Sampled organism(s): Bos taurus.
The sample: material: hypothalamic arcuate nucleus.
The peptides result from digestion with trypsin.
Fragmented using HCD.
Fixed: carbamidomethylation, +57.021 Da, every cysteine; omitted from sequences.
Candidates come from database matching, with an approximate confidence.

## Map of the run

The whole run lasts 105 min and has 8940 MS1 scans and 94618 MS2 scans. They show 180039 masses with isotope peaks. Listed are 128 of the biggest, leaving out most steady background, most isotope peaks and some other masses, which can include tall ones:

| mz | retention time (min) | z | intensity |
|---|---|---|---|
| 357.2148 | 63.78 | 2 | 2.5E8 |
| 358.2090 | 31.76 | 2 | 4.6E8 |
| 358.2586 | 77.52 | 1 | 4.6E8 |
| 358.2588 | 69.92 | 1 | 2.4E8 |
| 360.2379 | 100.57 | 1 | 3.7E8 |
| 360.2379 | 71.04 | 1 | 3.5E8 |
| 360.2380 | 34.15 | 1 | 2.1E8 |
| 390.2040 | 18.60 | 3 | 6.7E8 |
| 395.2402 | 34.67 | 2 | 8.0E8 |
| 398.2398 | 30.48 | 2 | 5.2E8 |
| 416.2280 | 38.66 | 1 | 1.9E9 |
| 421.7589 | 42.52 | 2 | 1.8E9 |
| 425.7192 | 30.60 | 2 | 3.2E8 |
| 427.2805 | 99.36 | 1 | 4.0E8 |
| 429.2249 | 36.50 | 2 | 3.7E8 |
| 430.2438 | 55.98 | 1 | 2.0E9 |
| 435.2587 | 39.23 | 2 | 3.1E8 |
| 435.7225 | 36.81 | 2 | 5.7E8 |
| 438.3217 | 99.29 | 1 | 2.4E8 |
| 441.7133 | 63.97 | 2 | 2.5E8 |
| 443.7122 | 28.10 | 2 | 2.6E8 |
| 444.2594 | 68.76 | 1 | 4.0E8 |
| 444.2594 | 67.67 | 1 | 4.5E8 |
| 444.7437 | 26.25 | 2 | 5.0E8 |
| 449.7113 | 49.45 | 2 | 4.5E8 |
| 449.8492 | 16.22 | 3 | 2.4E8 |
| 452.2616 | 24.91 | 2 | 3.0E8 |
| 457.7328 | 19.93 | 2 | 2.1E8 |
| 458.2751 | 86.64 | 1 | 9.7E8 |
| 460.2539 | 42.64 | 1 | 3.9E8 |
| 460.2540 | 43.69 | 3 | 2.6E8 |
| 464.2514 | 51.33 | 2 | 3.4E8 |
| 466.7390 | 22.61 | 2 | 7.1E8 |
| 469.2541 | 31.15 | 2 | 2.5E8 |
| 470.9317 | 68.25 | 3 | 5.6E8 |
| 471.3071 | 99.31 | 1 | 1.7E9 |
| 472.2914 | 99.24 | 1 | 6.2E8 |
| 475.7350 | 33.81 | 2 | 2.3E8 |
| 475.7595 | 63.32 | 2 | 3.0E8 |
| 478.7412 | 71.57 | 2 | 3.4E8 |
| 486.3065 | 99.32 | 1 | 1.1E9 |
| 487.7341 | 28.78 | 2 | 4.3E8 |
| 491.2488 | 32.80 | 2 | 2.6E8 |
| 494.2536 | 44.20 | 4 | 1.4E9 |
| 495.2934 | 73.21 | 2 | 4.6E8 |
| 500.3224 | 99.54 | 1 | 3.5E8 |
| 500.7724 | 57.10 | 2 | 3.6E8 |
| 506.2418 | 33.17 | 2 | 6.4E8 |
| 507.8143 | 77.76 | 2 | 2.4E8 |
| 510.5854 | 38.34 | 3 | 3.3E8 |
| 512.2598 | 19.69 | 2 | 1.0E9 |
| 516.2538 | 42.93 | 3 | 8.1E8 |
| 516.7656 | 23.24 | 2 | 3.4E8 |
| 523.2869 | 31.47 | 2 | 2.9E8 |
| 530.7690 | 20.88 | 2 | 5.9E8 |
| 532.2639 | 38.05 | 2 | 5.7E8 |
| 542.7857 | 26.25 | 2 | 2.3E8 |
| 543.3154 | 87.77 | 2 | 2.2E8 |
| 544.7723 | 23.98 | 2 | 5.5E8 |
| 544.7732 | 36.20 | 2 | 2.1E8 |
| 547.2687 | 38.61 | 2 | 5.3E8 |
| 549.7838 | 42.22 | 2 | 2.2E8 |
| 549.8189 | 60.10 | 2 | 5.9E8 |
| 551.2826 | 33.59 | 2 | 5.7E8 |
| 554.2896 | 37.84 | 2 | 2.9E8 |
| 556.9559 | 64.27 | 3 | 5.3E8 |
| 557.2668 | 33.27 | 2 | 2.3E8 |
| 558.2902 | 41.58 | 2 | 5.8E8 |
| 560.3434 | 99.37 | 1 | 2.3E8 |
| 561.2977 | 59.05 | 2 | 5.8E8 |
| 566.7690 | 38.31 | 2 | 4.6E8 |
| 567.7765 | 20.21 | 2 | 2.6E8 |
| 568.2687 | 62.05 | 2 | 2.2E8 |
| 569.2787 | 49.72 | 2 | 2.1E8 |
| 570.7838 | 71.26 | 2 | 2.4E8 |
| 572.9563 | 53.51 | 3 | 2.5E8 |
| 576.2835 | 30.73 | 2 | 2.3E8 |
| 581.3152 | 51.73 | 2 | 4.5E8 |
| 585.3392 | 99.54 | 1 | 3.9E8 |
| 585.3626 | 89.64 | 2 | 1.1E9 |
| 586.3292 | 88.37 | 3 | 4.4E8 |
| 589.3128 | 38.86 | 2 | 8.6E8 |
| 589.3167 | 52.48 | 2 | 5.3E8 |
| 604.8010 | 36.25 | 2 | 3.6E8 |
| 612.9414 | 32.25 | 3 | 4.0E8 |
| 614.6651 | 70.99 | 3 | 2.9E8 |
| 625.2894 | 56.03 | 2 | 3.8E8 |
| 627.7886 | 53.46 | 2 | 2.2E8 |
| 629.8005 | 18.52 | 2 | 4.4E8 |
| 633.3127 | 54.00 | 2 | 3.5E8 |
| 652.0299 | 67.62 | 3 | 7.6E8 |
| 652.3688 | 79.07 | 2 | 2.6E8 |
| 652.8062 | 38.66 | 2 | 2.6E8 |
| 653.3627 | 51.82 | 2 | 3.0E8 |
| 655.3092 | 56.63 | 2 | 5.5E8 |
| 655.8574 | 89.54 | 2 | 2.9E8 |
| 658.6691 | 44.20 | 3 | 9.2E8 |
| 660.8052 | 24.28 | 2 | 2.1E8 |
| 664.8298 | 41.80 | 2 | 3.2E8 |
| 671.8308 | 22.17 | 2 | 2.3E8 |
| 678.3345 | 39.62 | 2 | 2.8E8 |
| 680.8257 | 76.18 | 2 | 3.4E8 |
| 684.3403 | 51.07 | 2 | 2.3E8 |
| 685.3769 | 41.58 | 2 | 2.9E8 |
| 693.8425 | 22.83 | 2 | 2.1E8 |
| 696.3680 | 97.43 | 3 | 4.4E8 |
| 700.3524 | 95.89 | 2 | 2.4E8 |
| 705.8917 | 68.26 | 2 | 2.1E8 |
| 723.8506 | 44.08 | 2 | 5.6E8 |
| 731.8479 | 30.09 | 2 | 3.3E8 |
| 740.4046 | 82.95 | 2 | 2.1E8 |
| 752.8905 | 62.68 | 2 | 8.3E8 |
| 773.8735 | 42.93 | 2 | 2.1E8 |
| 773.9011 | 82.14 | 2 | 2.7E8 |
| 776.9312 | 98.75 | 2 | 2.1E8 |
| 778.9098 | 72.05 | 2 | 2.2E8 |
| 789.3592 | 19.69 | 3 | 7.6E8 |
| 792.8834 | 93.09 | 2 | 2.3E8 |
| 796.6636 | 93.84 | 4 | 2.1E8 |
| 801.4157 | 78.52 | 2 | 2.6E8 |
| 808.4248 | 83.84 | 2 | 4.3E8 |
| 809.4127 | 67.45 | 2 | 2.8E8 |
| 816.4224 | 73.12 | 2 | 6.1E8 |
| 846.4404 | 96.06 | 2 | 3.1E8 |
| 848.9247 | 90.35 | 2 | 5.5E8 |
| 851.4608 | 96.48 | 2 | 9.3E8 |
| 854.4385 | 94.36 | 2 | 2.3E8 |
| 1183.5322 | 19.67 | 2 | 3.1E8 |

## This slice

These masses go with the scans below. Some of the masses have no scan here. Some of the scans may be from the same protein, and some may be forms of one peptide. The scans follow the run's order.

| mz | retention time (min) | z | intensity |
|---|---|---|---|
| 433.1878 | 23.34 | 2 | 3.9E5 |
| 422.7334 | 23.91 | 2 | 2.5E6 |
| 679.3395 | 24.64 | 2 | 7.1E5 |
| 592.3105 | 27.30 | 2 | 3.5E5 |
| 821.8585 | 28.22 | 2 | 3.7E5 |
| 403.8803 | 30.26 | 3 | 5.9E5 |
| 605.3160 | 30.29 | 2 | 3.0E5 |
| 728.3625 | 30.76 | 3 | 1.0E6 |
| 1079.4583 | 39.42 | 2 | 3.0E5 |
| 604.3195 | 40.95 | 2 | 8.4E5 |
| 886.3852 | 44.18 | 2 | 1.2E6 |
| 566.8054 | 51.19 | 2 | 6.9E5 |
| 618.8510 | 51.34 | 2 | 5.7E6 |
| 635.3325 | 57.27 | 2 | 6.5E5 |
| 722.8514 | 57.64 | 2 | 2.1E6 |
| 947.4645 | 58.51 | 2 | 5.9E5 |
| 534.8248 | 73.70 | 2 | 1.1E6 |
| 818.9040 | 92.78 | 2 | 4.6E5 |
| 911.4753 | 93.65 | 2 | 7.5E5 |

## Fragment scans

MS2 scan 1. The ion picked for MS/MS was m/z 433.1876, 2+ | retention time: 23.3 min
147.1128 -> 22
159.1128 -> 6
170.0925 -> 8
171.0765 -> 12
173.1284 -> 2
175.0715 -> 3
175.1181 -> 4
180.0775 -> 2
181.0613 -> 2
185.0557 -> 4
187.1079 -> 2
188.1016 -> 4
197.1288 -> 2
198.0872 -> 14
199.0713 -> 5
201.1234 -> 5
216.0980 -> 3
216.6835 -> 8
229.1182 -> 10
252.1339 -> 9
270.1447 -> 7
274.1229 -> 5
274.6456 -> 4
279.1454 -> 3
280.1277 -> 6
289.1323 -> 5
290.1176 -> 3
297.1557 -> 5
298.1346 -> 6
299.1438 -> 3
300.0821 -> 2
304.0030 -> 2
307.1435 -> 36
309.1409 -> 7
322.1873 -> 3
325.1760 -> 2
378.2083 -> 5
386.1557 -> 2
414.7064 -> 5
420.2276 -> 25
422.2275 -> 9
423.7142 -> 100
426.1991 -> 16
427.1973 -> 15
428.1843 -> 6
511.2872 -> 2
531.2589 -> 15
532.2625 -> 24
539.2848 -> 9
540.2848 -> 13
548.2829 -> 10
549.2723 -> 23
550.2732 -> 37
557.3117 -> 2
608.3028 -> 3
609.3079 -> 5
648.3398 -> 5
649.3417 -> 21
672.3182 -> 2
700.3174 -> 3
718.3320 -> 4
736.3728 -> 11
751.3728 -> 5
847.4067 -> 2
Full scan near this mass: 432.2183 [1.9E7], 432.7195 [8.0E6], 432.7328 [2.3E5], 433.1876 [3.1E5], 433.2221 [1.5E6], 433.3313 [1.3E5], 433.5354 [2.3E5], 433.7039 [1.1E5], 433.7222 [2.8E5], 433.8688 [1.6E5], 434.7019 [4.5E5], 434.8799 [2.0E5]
Interpreted peaks: a2 = 175.0715, y1 = 175.1181, b2-H2O = 185.0557, y4++ = 274.6456, b3-H2O = 300.0821, y2 = 322.1873, y4-NH3 = 531.2589, y4 = 548.2829
Peptide candidates: {"DSDPEFR": "90%"}
From: 4'-phosphopantetheine phosphatase (PANK4, F1MLD0)

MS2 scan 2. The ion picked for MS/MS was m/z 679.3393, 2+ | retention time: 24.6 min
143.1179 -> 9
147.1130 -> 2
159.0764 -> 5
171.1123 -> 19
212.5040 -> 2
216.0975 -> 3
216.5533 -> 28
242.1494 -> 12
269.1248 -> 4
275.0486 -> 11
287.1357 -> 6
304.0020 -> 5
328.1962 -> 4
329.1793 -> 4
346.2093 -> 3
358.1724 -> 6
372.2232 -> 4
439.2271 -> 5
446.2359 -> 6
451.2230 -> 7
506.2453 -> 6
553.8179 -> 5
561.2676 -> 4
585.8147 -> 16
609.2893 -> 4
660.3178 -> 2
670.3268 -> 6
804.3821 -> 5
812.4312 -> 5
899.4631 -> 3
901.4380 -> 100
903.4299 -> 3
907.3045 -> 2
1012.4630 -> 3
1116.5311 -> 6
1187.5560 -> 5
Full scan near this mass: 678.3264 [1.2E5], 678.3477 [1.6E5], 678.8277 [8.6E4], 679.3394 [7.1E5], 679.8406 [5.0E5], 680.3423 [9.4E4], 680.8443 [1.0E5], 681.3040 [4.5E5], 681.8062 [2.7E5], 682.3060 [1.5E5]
Interpreted peaks: a2 = 143.1179, int AS = 159.0764, b2 = 171.1123, int SQ = 216.0975, b3 = 242.1494, y2-NH3 = 287.1357, b4 = 329.1793, y3-NH3 = 358.1724, b5-H2O = 439.2271, y4 = 446.2359, y9++ = 451.2230, y10-H2O++ = 506.2453, y5 = 561.2676, precursor-H2O++ = 670.3268, y8 = 804.3821, y9 = 901.4380, y10-NH3 = 1012.4630, y11 = 1116.5311, y12 = 1187.5560
Peptide candidates: {"AVASQPGSVDAAER": "99%"}
From: 4'-phosphopantetheine phosphatase (PANK4, F1MLD0)

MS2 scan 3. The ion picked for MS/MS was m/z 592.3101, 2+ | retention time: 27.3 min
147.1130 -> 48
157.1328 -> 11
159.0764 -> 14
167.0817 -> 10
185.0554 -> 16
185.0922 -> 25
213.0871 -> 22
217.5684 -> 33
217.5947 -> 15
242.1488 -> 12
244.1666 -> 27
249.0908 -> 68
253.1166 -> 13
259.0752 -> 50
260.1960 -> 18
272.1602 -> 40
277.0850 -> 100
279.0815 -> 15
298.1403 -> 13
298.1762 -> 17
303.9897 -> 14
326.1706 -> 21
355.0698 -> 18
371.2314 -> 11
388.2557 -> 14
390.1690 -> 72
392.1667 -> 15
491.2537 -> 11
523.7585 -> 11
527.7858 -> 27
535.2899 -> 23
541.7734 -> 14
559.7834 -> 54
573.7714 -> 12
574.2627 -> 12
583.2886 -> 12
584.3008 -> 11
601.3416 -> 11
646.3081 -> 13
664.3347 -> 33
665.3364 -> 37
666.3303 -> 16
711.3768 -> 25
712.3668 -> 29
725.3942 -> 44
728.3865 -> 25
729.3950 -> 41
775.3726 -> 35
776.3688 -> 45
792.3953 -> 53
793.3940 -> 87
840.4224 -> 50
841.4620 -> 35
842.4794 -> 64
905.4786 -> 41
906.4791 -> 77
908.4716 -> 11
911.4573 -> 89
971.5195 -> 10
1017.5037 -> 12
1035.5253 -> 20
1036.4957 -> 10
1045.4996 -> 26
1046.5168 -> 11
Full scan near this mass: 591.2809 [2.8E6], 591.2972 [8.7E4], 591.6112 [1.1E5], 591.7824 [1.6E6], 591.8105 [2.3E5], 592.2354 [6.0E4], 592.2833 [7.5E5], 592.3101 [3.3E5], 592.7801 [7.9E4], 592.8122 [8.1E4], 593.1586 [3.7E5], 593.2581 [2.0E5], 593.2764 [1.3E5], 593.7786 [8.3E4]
Interpreted peaks: y1 = 147.1130, b2 = 159.0764, y2 = 244.1666, b3 = 272.1602, y7 = 725.3942, y8 = 840.4224, y9 = 911.4573
Peptide candidates: {"TGIADGSLSHPK via the M+1 peak": "99%"}
From: Paralemmin 2 (PALM2, A0ABI0P5V1)

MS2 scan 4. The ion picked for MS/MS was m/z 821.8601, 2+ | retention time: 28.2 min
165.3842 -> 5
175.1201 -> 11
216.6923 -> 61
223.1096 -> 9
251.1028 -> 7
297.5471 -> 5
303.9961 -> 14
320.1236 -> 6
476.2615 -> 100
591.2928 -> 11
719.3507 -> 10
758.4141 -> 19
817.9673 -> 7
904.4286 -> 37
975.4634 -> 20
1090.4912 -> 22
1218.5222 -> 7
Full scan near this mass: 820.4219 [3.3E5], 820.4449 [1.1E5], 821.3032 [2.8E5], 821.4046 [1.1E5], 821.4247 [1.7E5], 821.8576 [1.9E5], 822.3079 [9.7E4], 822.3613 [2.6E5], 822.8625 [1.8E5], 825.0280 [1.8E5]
Interpreted peaks: y1 = 175.1201, a2 = 223.1096, b2 = 251.1028, b3-H2O = 320.1236, y4 = 476.2615, y5 = 591.2928, y6 = 719.3507, y8 = 904.4286, y9 = 975.4634, y10 = 1090.4912
Peptide candidates: {"YSSSQDAGQQDPGFR": "99%"}
From: Tankyrase 1 binding protein 1 (TNKS1BP1, A0A3Q1N4H7)

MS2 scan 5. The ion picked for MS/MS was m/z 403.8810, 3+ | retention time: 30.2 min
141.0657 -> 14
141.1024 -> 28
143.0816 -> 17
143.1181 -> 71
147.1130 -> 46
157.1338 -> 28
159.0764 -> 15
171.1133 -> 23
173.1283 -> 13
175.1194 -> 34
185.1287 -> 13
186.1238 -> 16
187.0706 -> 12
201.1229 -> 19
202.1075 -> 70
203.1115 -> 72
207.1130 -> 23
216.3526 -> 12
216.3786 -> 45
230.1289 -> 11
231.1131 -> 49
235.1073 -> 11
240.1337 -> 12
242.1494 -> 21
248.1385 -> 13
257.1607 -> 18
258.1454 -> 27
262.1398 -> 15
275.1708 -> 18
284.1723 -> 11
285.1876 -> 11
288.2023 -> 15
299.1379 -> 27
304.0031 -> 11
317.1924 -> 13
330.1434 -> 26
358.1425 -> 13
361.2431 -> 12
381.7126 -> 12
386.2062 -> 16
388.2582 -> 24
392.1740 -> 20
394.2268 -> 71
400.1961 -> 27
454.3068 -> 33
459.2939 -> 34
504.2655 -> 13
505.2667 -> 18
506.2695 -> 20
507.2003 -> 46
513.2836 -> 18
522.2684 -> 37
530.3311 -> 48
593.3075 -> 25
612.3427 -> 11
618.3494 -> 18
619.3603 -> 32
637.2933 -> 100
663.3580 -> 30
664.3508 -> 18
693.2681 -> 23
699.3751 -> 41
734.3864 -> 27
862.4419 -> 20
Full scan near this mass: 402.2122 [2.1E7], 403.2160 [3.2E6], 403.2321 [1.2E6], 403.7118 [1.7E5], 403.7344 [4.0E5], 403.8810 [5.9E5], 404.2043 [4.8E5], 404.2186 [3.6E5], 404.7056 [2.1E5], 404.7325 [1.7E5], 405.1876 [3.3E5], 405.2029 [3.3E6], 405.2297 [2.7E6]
Interpreted peaks: y1 = 147.1130, a2 = 157.1338, b2 = 185.1287, y2 = 284.1723, y5 = 612.3427, y6 = 699.3751, y7 = 862.4419
Peptide candidates: {"LAYYSTVQHK": "90%"}
From: 4'-phosphopantetheine phosphatase (PANK4, F1MLD0)

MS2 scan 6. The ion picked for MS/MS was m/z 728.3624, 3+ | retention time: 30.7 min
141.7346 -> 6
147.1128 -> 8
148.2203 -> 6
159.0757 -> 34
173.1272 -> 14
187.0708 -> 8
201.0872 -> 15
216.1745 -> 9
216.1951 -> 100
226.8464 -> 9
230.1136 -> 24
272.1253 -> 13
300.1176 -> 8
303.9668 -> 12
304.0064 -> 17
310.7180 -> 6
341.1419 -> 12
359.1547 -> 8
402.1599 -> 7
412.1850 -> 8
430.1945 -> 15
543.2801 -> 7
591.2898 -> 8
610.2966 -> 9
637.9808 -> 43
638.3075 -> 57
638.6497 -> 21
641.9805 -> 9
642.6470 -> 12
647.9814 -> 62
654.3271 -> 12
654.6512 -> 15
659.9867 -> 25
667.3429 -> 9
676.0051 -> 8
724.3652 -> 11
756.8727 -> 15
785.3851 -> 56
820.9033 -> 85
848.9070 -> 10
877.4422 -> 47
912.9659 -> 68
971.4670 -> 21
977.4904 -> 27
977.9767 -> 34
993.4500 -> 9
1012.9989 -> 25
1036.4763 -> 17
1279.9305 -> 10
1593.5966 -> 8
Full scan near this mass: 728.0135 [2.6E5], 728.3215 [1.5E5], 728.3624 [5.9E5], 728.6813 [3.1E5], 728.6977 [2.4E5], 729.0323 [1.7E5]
Interpreted peaks: y1 = 147.1128, b2 = 159.0757, int GE = 187.0708, int AE = 201.0872, b3 = 230.1136, int AAE = 272.1253, b4-H2O = 341.1419, b4 = 359.1547, b5-H2O = 412.1850, b5 = 430.1945, b6 = 543.2801, y14++ = 756.8727, y15++ = 785.3851, y16++ = 820.9033, y18++ = 912.9659, y19++ = 977.4904, y20++ = 1012.9989
Peptide candidates: {"SAAEALAGGEATREPGREEPGK": "90%"}
From: Tankyrase 1 binding protein 1 (TNKS1BP1, A0A3Q1N4H7)

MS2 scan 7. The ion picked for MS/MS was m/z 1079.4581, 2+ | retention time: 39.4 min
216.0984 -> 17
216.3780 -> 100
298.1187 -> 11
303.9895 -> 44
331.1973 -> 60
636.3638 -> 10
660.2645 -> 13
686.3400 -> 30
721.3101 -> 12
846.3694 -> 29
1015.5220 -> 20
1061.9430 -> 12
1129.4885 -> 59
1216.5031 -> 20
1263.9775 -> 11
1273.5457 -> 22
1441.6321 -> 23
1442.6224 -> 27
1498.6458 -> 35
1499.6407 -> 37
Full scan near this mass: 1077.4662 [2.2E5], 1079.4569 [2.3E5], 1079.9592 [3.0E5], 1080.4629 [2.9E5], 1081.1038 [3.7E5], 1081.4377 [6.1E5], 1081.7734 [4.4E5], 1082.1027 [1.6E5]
Interpreted peaks: int SQ = 216.0984, b2-H2O = 298.1187, y3 = 331.1973, b5 = 660.2645, y6 = 686.3400, y14++ = 721.3101, y7 = 846.3694, y10 = 1129.4885, y11 = 1216.5031, y12 = 1273.5457, y14 = 1441.6321, y15 = 1498.6458, y15 M+1 = 1499.6407
Peptide candidates: {"EWSQEGPAGSPADCPEEPSK": "90%"}
From: Tankyrase 1 binding protein 1 (TNKS1BP1, A0A3Q1N4H7)

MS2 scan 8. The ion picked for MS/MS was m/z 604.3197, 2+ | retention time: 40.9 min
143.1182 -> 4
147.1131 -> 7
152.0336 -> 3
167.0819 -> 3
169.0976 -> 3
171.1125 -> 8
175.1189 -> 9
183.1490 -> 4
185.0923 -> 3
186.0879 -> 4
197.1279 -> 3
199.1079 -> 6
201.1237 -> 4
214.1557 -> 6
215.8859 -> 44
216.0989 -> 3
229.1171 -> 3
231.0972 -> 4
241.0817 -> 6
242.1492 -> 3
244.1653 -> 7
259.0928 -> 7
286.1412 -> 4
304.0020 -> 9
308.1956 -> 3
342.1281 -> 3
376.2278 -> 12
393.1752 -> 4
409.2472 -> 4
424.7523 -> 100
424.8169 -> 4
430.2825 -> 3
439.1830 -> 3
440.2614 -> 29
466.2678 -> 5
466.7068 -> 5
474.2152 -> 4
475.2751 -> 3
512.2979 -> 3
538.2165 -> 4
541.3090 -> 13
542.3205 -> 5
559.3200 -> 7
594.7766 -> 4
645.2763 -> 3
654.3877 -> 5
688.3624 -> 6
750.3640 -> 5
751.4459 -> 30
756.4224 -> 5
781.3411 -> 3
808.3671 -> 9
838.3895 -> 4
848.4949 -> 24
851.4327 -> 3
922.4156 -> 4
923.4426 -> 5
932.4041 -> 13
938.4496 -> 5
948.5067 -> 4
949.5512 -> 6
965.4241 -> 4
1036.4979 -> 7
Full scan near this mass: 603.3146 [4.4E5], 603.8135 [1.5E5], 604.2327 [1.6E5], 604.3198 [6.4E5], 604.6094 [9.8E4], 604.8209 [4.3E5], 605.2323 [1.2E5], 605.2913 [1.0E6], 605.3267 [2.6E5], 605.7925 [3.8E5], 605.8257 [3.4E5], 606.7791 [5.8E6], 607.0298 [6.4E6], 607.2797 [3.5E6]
Interpreted peaks: int PA = 169.0976, int TP-CO = 171.1125, y1 = 175.1189, int TP = 199.1079, a2 = 231.0972, b2-H2O = 241.0817, b2 = 259.0928, int PPL = 308.1956, b3-H2O = 342.1281, y7++ = 376.2278, int TPPL = 409.2472, y8++ = 424.7523, b4-H2O = 439.1830, y4 = 440.2614, y9-H2O++ = 466.2678, y9++ = 475.2751, y5 = 541.3090, y6 = 654.3877, b7-H2O = 750.3640, y7 = 751.4459, y8 = 848.4949, y9 = 949.5512
Peptide candidates: {"EETPPLTPPAR": "99%"}
From: Tankyrase 1 binding protein 1 (TNKS1BP1, A0A3Q1N4H7)

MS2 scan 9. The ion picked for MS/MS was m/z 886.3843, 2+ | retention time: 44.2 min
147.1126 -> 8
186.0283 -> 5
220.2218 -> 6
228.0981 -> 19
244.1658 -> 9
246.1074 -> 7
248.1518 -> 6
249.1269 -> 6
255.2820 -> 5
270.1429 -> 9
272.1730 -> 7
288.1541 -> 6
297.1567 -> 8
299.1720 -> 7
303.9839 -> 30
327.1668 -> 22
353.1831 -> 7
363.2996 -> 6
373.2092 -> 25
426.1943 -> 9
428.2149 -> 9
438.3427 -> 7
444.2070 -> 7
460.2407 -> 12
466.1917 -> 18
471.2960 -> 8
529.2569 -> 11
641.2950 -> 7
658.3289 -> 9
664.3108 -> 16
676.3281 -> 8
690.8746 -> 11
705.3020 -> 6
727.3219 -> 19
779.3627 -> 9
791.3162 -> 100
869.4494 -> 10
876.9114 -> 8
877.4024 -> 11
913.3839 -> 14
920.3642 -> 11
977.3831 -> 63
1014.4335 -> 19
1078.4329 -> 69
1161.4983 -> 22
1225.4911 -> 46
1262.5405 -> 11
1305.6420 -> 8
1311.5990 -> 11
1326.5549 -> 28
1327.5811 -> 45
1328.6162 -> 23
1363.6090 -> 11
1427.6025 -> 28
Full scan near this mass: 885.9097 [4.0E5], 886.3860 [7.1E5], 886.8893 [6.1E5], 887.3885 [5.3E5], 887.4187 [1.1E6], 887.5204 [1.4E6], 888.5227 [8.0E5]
Interpreted peaks: b3-H2O = 228.0981, b3 = 246.1074, y2 = 272.1730, int SVT = 288.1541, b4-H2O = 327.1668, b5-H2O = 428.2149, b6-H2O = 529.2569, b7-H2O = 676.3281, y12-H2O++ = 705.3020, y6-CH4SO = 727.3219, y6 = 791.3162, y8-CH4SO = 913.3839, y7 = 920.3642, y8 = 977.3831, y9-CH4SO = 1014.4335, y9 = 1078.4329, y10-CH4SO = 1161.4983, y10 = 1225.4911, y11 = 1326.5549, y12 = 1427.6025
Peptide candidates: {"ASSVTTFTGEPN[Deamidated]M[Oxidation]CPR": "85%", "ASSVTTFTGEP[Oxidation]N[Deamidated]MCPR": "10%"}
Localization is not certain.
From: Cysteine-rich protein 2 (CRIP2, Q0VFX8)

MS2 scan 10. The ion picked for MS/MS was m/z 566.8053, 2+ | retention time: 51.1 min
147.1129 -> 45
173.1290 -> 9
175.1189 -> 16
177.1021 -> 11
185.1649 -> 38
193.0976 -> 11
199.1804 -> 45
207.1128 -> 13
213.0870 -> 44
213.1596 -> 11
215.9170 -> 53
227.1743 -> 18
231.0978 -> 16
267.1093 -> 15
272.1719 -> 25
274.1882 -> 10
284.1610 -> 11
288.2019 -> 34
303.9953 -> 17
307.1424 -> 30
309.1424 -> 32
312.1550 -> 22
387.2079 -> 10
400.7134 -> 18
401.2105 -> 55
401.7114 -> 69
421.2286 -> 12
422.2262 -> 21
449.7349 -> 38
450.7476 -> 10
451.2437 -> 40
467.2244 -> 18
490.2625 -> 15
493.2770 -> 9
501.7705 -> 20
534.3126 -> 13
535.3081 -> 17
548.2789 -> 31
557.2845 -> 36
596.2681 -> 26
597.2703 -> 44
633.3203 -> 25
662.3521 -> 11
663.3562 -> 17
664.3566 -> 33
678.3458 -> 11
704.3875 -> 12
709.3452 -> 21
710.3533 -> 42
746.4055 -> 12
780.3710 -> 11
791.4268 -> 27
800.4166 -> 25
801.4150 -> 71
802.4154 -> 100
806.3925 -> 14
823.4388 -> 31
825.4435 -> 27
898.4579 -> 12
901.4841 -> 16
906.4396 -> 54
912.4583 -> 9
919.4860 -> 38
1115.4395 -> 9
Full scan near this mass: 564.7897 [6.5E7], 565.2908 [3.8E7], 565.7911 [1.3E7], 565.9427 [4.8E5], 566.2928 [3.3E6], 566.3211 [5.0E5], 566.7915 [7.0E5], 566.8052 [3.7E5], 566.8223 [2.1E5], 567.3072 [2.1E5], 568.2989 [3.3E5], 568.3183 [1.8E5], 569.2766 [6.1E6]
Interpreted peaks: y1 = 147.1129, a2 = 199.1804, b2 = 227.1743, b3 = 387.2079, y7 = 633.3203, y8 = 746.4055, y9 = 906.4396
Peptide candidates: {"IICLGDSAVGK": "90%"}
From: RAB, member of RAS oncogene family like 2B (RABL2B, Q3SZT5)

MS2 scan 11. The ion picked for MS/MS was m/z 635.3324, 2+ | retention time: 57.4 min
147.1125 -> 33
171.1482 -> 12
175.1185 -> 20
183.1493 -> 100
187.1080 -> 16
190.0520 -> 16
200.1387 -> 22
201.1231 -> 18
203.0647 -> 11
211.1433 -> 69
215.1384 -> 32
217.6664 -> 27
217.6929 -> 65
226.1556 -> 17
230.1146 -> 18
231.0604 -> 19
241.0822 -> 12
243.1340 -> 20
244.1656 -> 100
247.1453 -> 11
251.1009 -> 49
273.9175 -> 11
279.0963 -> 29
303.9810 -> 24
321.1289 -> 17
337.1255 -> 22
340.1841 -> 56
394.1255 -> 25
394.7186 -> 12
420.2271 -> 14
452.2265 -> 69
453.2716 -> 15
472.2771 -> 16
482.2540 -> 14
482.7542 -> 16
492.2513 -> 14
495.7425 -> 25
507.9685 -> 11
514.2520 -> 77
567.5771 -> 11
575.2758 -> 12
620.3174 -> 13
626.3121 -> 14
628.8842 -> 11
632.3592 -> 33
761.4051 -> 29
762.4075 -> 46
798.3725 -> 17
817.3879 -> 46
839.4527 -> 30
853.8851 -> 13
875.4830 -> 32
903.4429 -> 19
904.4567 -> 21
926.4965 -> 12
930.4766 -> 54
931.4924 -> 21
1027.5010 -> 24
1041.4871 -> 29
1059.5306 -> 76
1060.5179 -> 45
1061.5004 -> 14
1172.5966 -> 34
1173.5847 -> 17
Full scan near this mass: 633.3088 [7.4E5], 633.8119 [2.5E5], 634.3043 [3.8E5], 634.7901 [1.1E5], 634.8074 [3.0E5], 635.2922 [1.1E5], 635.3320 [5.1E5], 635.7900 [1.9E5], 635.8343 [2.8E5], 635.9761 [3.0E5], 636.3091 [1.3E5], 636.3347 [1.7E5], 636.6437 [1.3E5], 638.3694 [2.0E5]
Interpreted peaks: y1 = 147.1125, a2 = 183.1493, b2 = 211.1433, y2-H2O = 226.1556, y2 = 244.1656, b3 = 340.1841, b4 = 453.2716, y4 = 472.2771, b7 = 798.3725, y7 = 817.3879, y8 = 930.4766, y9 = 1059.5306, y10 = 1172.5966
Peptide candidates: {"PLELTEDVEPK": "99%"}
From: Trans-golgi network protein 2 (F6RJ01)

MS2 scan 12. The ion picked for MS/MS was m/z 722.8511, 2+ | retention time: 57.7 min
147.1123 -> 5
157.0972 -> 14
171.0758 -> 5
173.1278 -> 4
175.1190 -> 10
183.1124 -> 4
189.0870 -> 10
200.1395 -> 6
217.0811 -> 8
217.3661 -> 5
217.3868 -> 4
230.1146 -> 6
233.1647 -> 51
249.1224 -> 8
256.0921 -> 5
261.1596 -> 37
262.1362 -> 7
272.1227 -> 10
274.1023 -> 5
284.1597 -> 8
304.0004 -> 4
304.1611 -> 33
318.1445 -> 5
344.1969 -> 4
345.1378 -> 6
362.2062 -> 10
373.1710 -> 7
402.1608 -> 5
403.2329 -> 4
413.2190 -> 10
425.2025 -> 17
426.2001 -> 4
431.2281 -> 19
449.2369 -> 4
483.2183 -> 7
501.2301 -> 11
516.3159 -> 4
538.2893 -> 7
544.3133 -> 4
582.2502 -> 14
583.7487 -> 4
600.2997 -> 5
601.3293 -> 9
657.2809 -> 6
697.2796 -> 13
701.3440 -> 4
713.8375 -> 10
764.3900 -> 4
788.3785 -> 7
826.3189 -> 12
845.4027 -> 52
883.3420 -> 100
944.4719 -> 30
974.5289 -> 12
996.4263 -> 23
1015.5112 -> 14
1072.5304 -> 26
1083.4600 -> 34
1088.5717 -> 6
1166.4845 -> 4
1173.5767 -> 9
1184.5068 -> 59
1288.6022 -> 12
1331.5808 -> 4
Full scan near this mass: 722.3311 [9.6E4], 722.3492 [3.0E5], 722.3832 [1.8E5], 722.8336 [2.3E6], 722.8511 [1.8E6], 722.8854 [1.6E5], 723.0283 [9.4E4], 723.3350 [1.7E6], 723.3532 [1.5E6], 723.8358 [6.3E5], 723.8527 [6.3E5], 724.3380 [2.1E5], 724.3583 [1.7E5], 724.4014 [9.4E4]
Interpreted peaks: y1 = 147.1123, b2 = 157.0972, int TGA = 230.1146, int N[Deamidated]TG-H2O = 256.0921, y2 = 262.1362, b3 = 272.1227, int N[Deamidated]TG = 274.1023, int N[Deamidated]TGA = 345.1378, b4 = 373.1710, y3 = 425.2025, b6-H2O = 483.2183, b6 = 501.2301, y4 = 538.2893, b7 = 600.2997, y5 = 701.3440, precursor-H2O++ = 713.8375, y6 = 788.3785, y7 = 845.4027, y8 = 944.4719, y9 = 1015.5112, y10 = 1072.5304, y11 = 1173.5767, y12 = 1288.6022
Peptide candidates: {"GVN[Deamidated]TGAVGSYIYDK": "99%"}
From: Cysteine-rich protein 2 (CRIP2, Q0VFX8)

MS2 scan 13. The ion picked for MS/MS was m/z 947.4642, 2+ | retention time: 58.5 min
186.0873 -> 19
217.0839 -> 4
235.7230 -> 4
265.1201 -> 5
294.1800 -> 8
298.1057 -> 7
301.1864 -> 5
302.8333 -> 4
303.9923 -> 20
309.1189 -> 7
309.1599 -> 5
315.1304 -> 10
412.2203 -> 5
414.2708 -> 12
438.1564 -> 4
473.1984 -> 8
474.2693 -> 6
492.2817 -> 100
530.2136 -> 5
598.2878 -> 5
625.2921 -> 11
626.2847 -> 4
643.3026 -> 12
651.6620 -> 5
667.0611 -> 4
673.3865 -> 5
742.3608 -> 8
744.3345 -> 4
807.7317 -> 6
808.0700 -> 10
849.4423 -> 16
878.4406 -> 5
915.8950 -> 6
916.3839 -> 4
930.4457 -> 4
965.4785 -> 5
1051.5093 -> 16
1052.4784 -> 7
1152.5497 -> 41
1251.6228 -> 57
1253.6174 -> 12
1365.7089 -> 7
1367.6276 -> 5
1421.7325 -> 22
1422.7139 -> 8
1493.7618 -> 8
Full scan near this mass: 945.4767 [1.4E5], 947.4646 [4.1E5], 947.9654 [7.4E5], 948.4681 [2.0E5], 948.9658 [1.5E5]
Interpreted peaks: b2 = 186.0873, y2 = 294.1800, b3-NH3 = 298.1057, b3 = 315.1304, b5 = 473.1984, y4-H2O = 474.2693, y4 = 492.2817, b6 = 530.2136, b7-H2O = 625.2921, b7-NH3 = 626.2847, b7 = 643.3026, b8 = 742.3608, y8 = 849.4423, b10 = 930.4457, y10 = 1051.5093, y11 = 1152.5497, y12 = 1251.6228, y14 = 1421.7325
Peptide candidates: {"GQESAGIVTSDGNSVPTFK": "99%"}
From: Amidophosphoribosyltransferase (PPAT, A0AAA9T338)

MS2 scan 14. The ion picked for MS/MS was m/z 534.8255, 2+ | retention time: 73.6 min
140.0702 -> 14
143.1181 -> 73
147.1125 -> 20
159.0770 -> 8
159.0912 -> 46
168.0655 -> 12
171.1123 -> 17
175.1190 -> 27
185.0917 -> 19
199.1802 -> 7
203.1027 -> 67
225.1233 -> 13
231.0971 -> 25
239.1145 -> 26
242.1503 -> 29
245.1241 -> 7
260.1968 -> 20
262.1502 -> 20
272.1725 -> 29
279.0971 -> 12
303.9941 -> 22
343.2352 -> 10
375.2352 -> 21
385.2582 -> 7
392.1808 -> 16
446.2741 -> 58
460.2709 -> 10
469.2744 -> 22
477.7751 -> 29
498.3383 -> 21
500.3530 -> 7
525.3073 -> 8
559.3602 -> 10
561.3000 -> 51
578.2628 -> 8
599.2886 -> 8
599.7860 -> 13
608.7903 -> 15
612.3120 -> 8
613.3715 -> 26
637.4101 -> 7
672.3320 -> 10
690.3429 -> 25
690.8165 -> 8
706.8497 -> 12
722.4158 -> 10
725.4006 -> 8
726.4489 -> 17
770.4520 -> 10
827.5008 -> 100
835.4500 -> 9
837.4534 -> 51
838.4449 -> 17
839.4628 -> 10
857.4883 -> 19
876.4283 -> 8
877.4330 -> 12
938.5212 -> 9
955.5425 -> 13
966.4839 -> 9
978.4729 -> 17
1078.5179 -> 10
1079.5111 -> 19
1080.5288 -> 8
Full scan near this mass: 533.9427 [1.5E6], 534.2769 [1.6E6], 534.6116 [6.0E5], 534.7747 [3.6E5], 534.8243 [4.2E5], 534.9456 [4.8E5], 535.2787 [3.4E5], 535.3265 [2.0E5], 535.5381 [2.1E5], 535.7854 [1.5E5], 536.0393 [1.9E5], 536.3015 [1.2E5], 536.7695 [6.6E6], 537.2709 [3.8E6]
Interpreted peaks: y1 = 175.1190, b2-NH3 = 225.1233, b2 = 242.1503, y2 = 272.1725, y3 = 385.2582, y8-H2O++ = 469.2744, y4 = 498.3383, y5 = 613.3715, y6 = 726.4489, y7 = 827.5008, y8-NH3 = 938.5212, y8 = 955.5425
Peptide candidates: {"IQTLDIIPR": "99%"}
From: Amidophosphoribosyltransferase (PPAT, A0AAA9T338)
Apparently also in the isolation window: GLLTHTTWEDALSR [z=3] - b2 = 171.1123, y2 = 262.1502, y3 = 375.2352, y4 = 446.2741, y5 = 561.3000, y6 = 690.3429, y7 = 876.4283, y9 = 1078.5179

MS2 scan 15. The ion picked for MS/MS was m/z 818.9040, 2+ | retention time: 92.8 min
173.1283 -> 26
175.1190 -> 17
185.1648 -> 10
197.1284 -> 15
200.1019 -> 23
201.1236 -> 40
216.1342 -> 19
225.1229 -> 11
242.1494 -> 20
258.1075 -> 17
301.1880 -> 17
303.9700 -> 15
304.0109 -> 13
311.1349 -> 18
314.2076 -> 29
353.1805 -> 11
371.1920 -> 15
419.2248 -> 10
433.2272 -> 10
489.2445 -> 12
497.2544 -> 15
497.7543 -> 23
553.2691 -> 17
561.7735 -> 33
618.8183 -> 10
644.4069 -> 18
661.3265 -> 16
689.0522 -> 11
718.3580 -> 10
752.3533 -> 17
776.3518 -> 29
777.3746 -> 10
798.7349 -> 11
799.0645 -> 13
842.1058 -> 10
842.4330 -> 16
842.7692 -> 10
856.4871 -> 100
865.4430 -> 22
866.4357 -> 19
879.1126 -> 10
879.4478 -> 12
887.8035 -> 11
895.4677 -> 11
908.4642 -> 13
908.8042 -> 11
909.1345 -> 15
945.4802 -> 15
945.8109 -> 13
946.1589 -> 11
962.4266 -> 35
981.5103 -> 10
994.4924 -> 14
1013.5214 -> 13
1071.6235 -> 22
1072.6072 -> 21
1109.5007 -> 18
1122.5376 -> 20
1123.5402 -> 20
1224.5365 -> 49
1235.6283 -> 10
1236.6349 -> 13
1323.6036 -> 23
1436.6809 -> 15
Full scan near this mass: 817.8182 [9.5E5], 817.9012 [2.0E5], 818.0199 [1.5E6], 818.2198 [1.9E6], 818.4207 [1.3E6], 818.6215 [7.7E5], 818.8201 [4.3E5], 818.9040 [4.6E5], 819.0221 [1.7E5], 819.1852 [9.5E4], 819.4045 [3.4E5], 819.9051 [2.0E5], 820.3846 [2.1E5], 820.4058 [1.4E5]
Interpreted peaks: a2 = 173.1283, y1 = 175.1190, b2 = 201.1236, b3 = 314.2076, y4 = 489.2445, y6 = 661.3265, y7 = 776.3518, y8 = 962.4266, y9 = 1109.5007, y10 = 1224.5365, y11 = 1323.6036, y12 = 1436.6809
Peptide candidates: {"TVLVDFWDTAGQER": "99%"}
From: RAB, member of RAS oncogene family like 2B (RABL2B, Q3SZT5)
Apparently also in the isolation window: KLHDEEIQELQAQIQEQHVQIDM[Oxidation]DVSKPDLTAALR [z=5] - y6 = 644.4069, b6 = 752.3533, y8 = 856.4871, b7 = 865.4430, b9 = 1122.5376, b10 = 1235.6283

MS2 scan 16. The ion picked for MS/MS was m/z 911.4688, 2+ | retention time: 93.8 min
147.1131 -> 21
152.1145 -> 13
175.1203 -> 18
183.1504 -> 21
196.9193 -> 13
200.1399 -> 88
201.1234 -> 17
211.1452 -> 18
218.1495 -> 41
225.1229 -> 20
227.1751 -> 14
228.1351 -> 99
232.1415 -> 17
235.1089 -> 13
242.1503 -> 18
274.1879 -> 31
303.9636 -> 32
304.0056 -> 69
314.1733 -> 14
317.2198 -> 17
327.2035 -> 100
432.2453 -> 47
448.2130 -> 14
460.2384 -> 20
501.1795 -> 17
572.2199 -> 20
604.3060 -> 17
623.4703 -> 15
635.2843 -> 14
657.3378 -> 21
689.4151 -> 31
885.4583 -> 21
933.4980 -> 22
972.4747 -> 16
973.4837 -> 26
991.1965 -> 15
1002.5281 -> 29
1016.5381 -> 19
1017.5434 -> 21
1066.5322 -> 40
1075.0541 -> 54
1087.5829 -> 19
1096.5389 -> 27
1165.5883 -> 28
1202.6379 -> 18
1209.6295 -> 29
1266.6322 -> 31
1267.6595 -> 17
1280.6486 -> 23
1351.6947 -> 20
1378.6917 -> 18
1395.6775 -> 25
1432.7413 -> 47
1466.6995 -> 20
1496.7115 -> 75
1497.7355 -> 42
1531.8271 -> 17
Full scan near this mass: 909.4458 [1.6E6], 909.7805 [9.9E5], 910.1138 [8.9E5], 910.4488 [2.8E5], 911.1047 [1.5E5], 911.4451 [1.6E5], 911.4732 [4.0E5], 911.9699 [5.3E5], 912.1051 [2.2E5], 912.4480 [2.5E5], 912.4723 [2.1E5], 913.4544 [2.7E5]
Interpreted peaks: none
Peptide candidates: not identified

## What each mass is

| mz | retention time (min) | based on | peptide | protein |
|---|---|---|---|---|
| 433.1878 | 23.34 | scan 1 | DSDPEFR | PANK4 |
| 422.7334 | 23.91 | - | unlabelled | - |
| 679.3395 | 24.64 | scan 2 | AVASQPGSVDAAER | PANK4 |
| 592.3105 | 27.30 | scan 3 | TGIADGSLSHPK via the M+1 peak | PALM2 |
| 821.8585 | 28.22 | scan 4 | YSSSQDAGQQDPGFR | TNKS1BP1 |
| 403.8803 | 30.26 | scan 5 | LAYYSTVQHK | PANK4 |
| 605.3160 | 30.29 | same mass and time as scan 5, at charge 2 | LAYYSTVQHK | PANK4 |
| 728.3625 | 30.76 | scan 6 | SAAEALAGGEATREPGREEPGK | TNKS1BP1 |
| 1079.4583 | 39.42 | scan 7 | EWSQEGPAGSPADCPEEPSK | TNKS1BP1 |
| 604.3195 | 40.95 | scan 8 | EETPPLTPPAR | TNKS1BP1 |
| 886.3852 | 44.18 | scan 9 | ASSVTTFTGEPN[Deamidated]M[Oxidation]CPR (site uncertain) | CRIP2 |
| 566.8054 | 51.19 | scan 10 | IICLGDSAVGK | RABL2B |
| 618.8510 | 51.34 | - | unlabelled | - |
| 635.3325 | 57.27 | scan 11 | PLELTEDVEPK | Trans-golgi network protein 2 (F6RJ01) |
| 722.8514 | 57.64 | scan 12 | GVN[Deamidated]TGAVGSYIYDK | CRIP2 |
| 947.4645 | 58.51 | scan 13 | GQESAGIVTSDGNSVPTFK | PPAT |
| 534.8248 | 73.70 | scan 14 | IQTLDIIPR | PPAT |
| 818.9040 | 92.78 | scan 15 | TVLVDFWDTAGQER | RABL2B |
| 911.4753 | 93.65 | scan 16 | unlabelled | - |

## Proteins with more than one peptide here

- Scans 1, 2 and 5: 3 peptides of 4'-phosphopantetheine phosphatase (PANK4, F1MLD0). These scans cover residues 48-57, 172-178 and 463-476 of its 816 residues.
- Scans 4, 6, 7 and 8: 4 peptides of Tankyrase 1 binding protein 1 (TNKS1BP1, A0A3Q1N4H7). These scans cover residues 103-135, 218-237 and 1040-1054 of its 1774 residues.
- Scans 9 and 12: 2 peptides of Cysteine-rich protein 2 (CRIP2, Q0VFX8). These scans cover residues 113-128 and 187-200 of its 208 residues.
- Scans 10 and 15: 2 peptides of RAB, member of RAS oncogene family like 2B (RABL2B, Q3SZT5). These scans cover residues 24-34 and 69-82 of its 226 residues.
- Scans 13 and 14: 2 peptides of Amidophosphoribosyltransferase (PPAT, A0AAA9T338). These scans cover residues 54-72 and 273-281 of its 549 residues.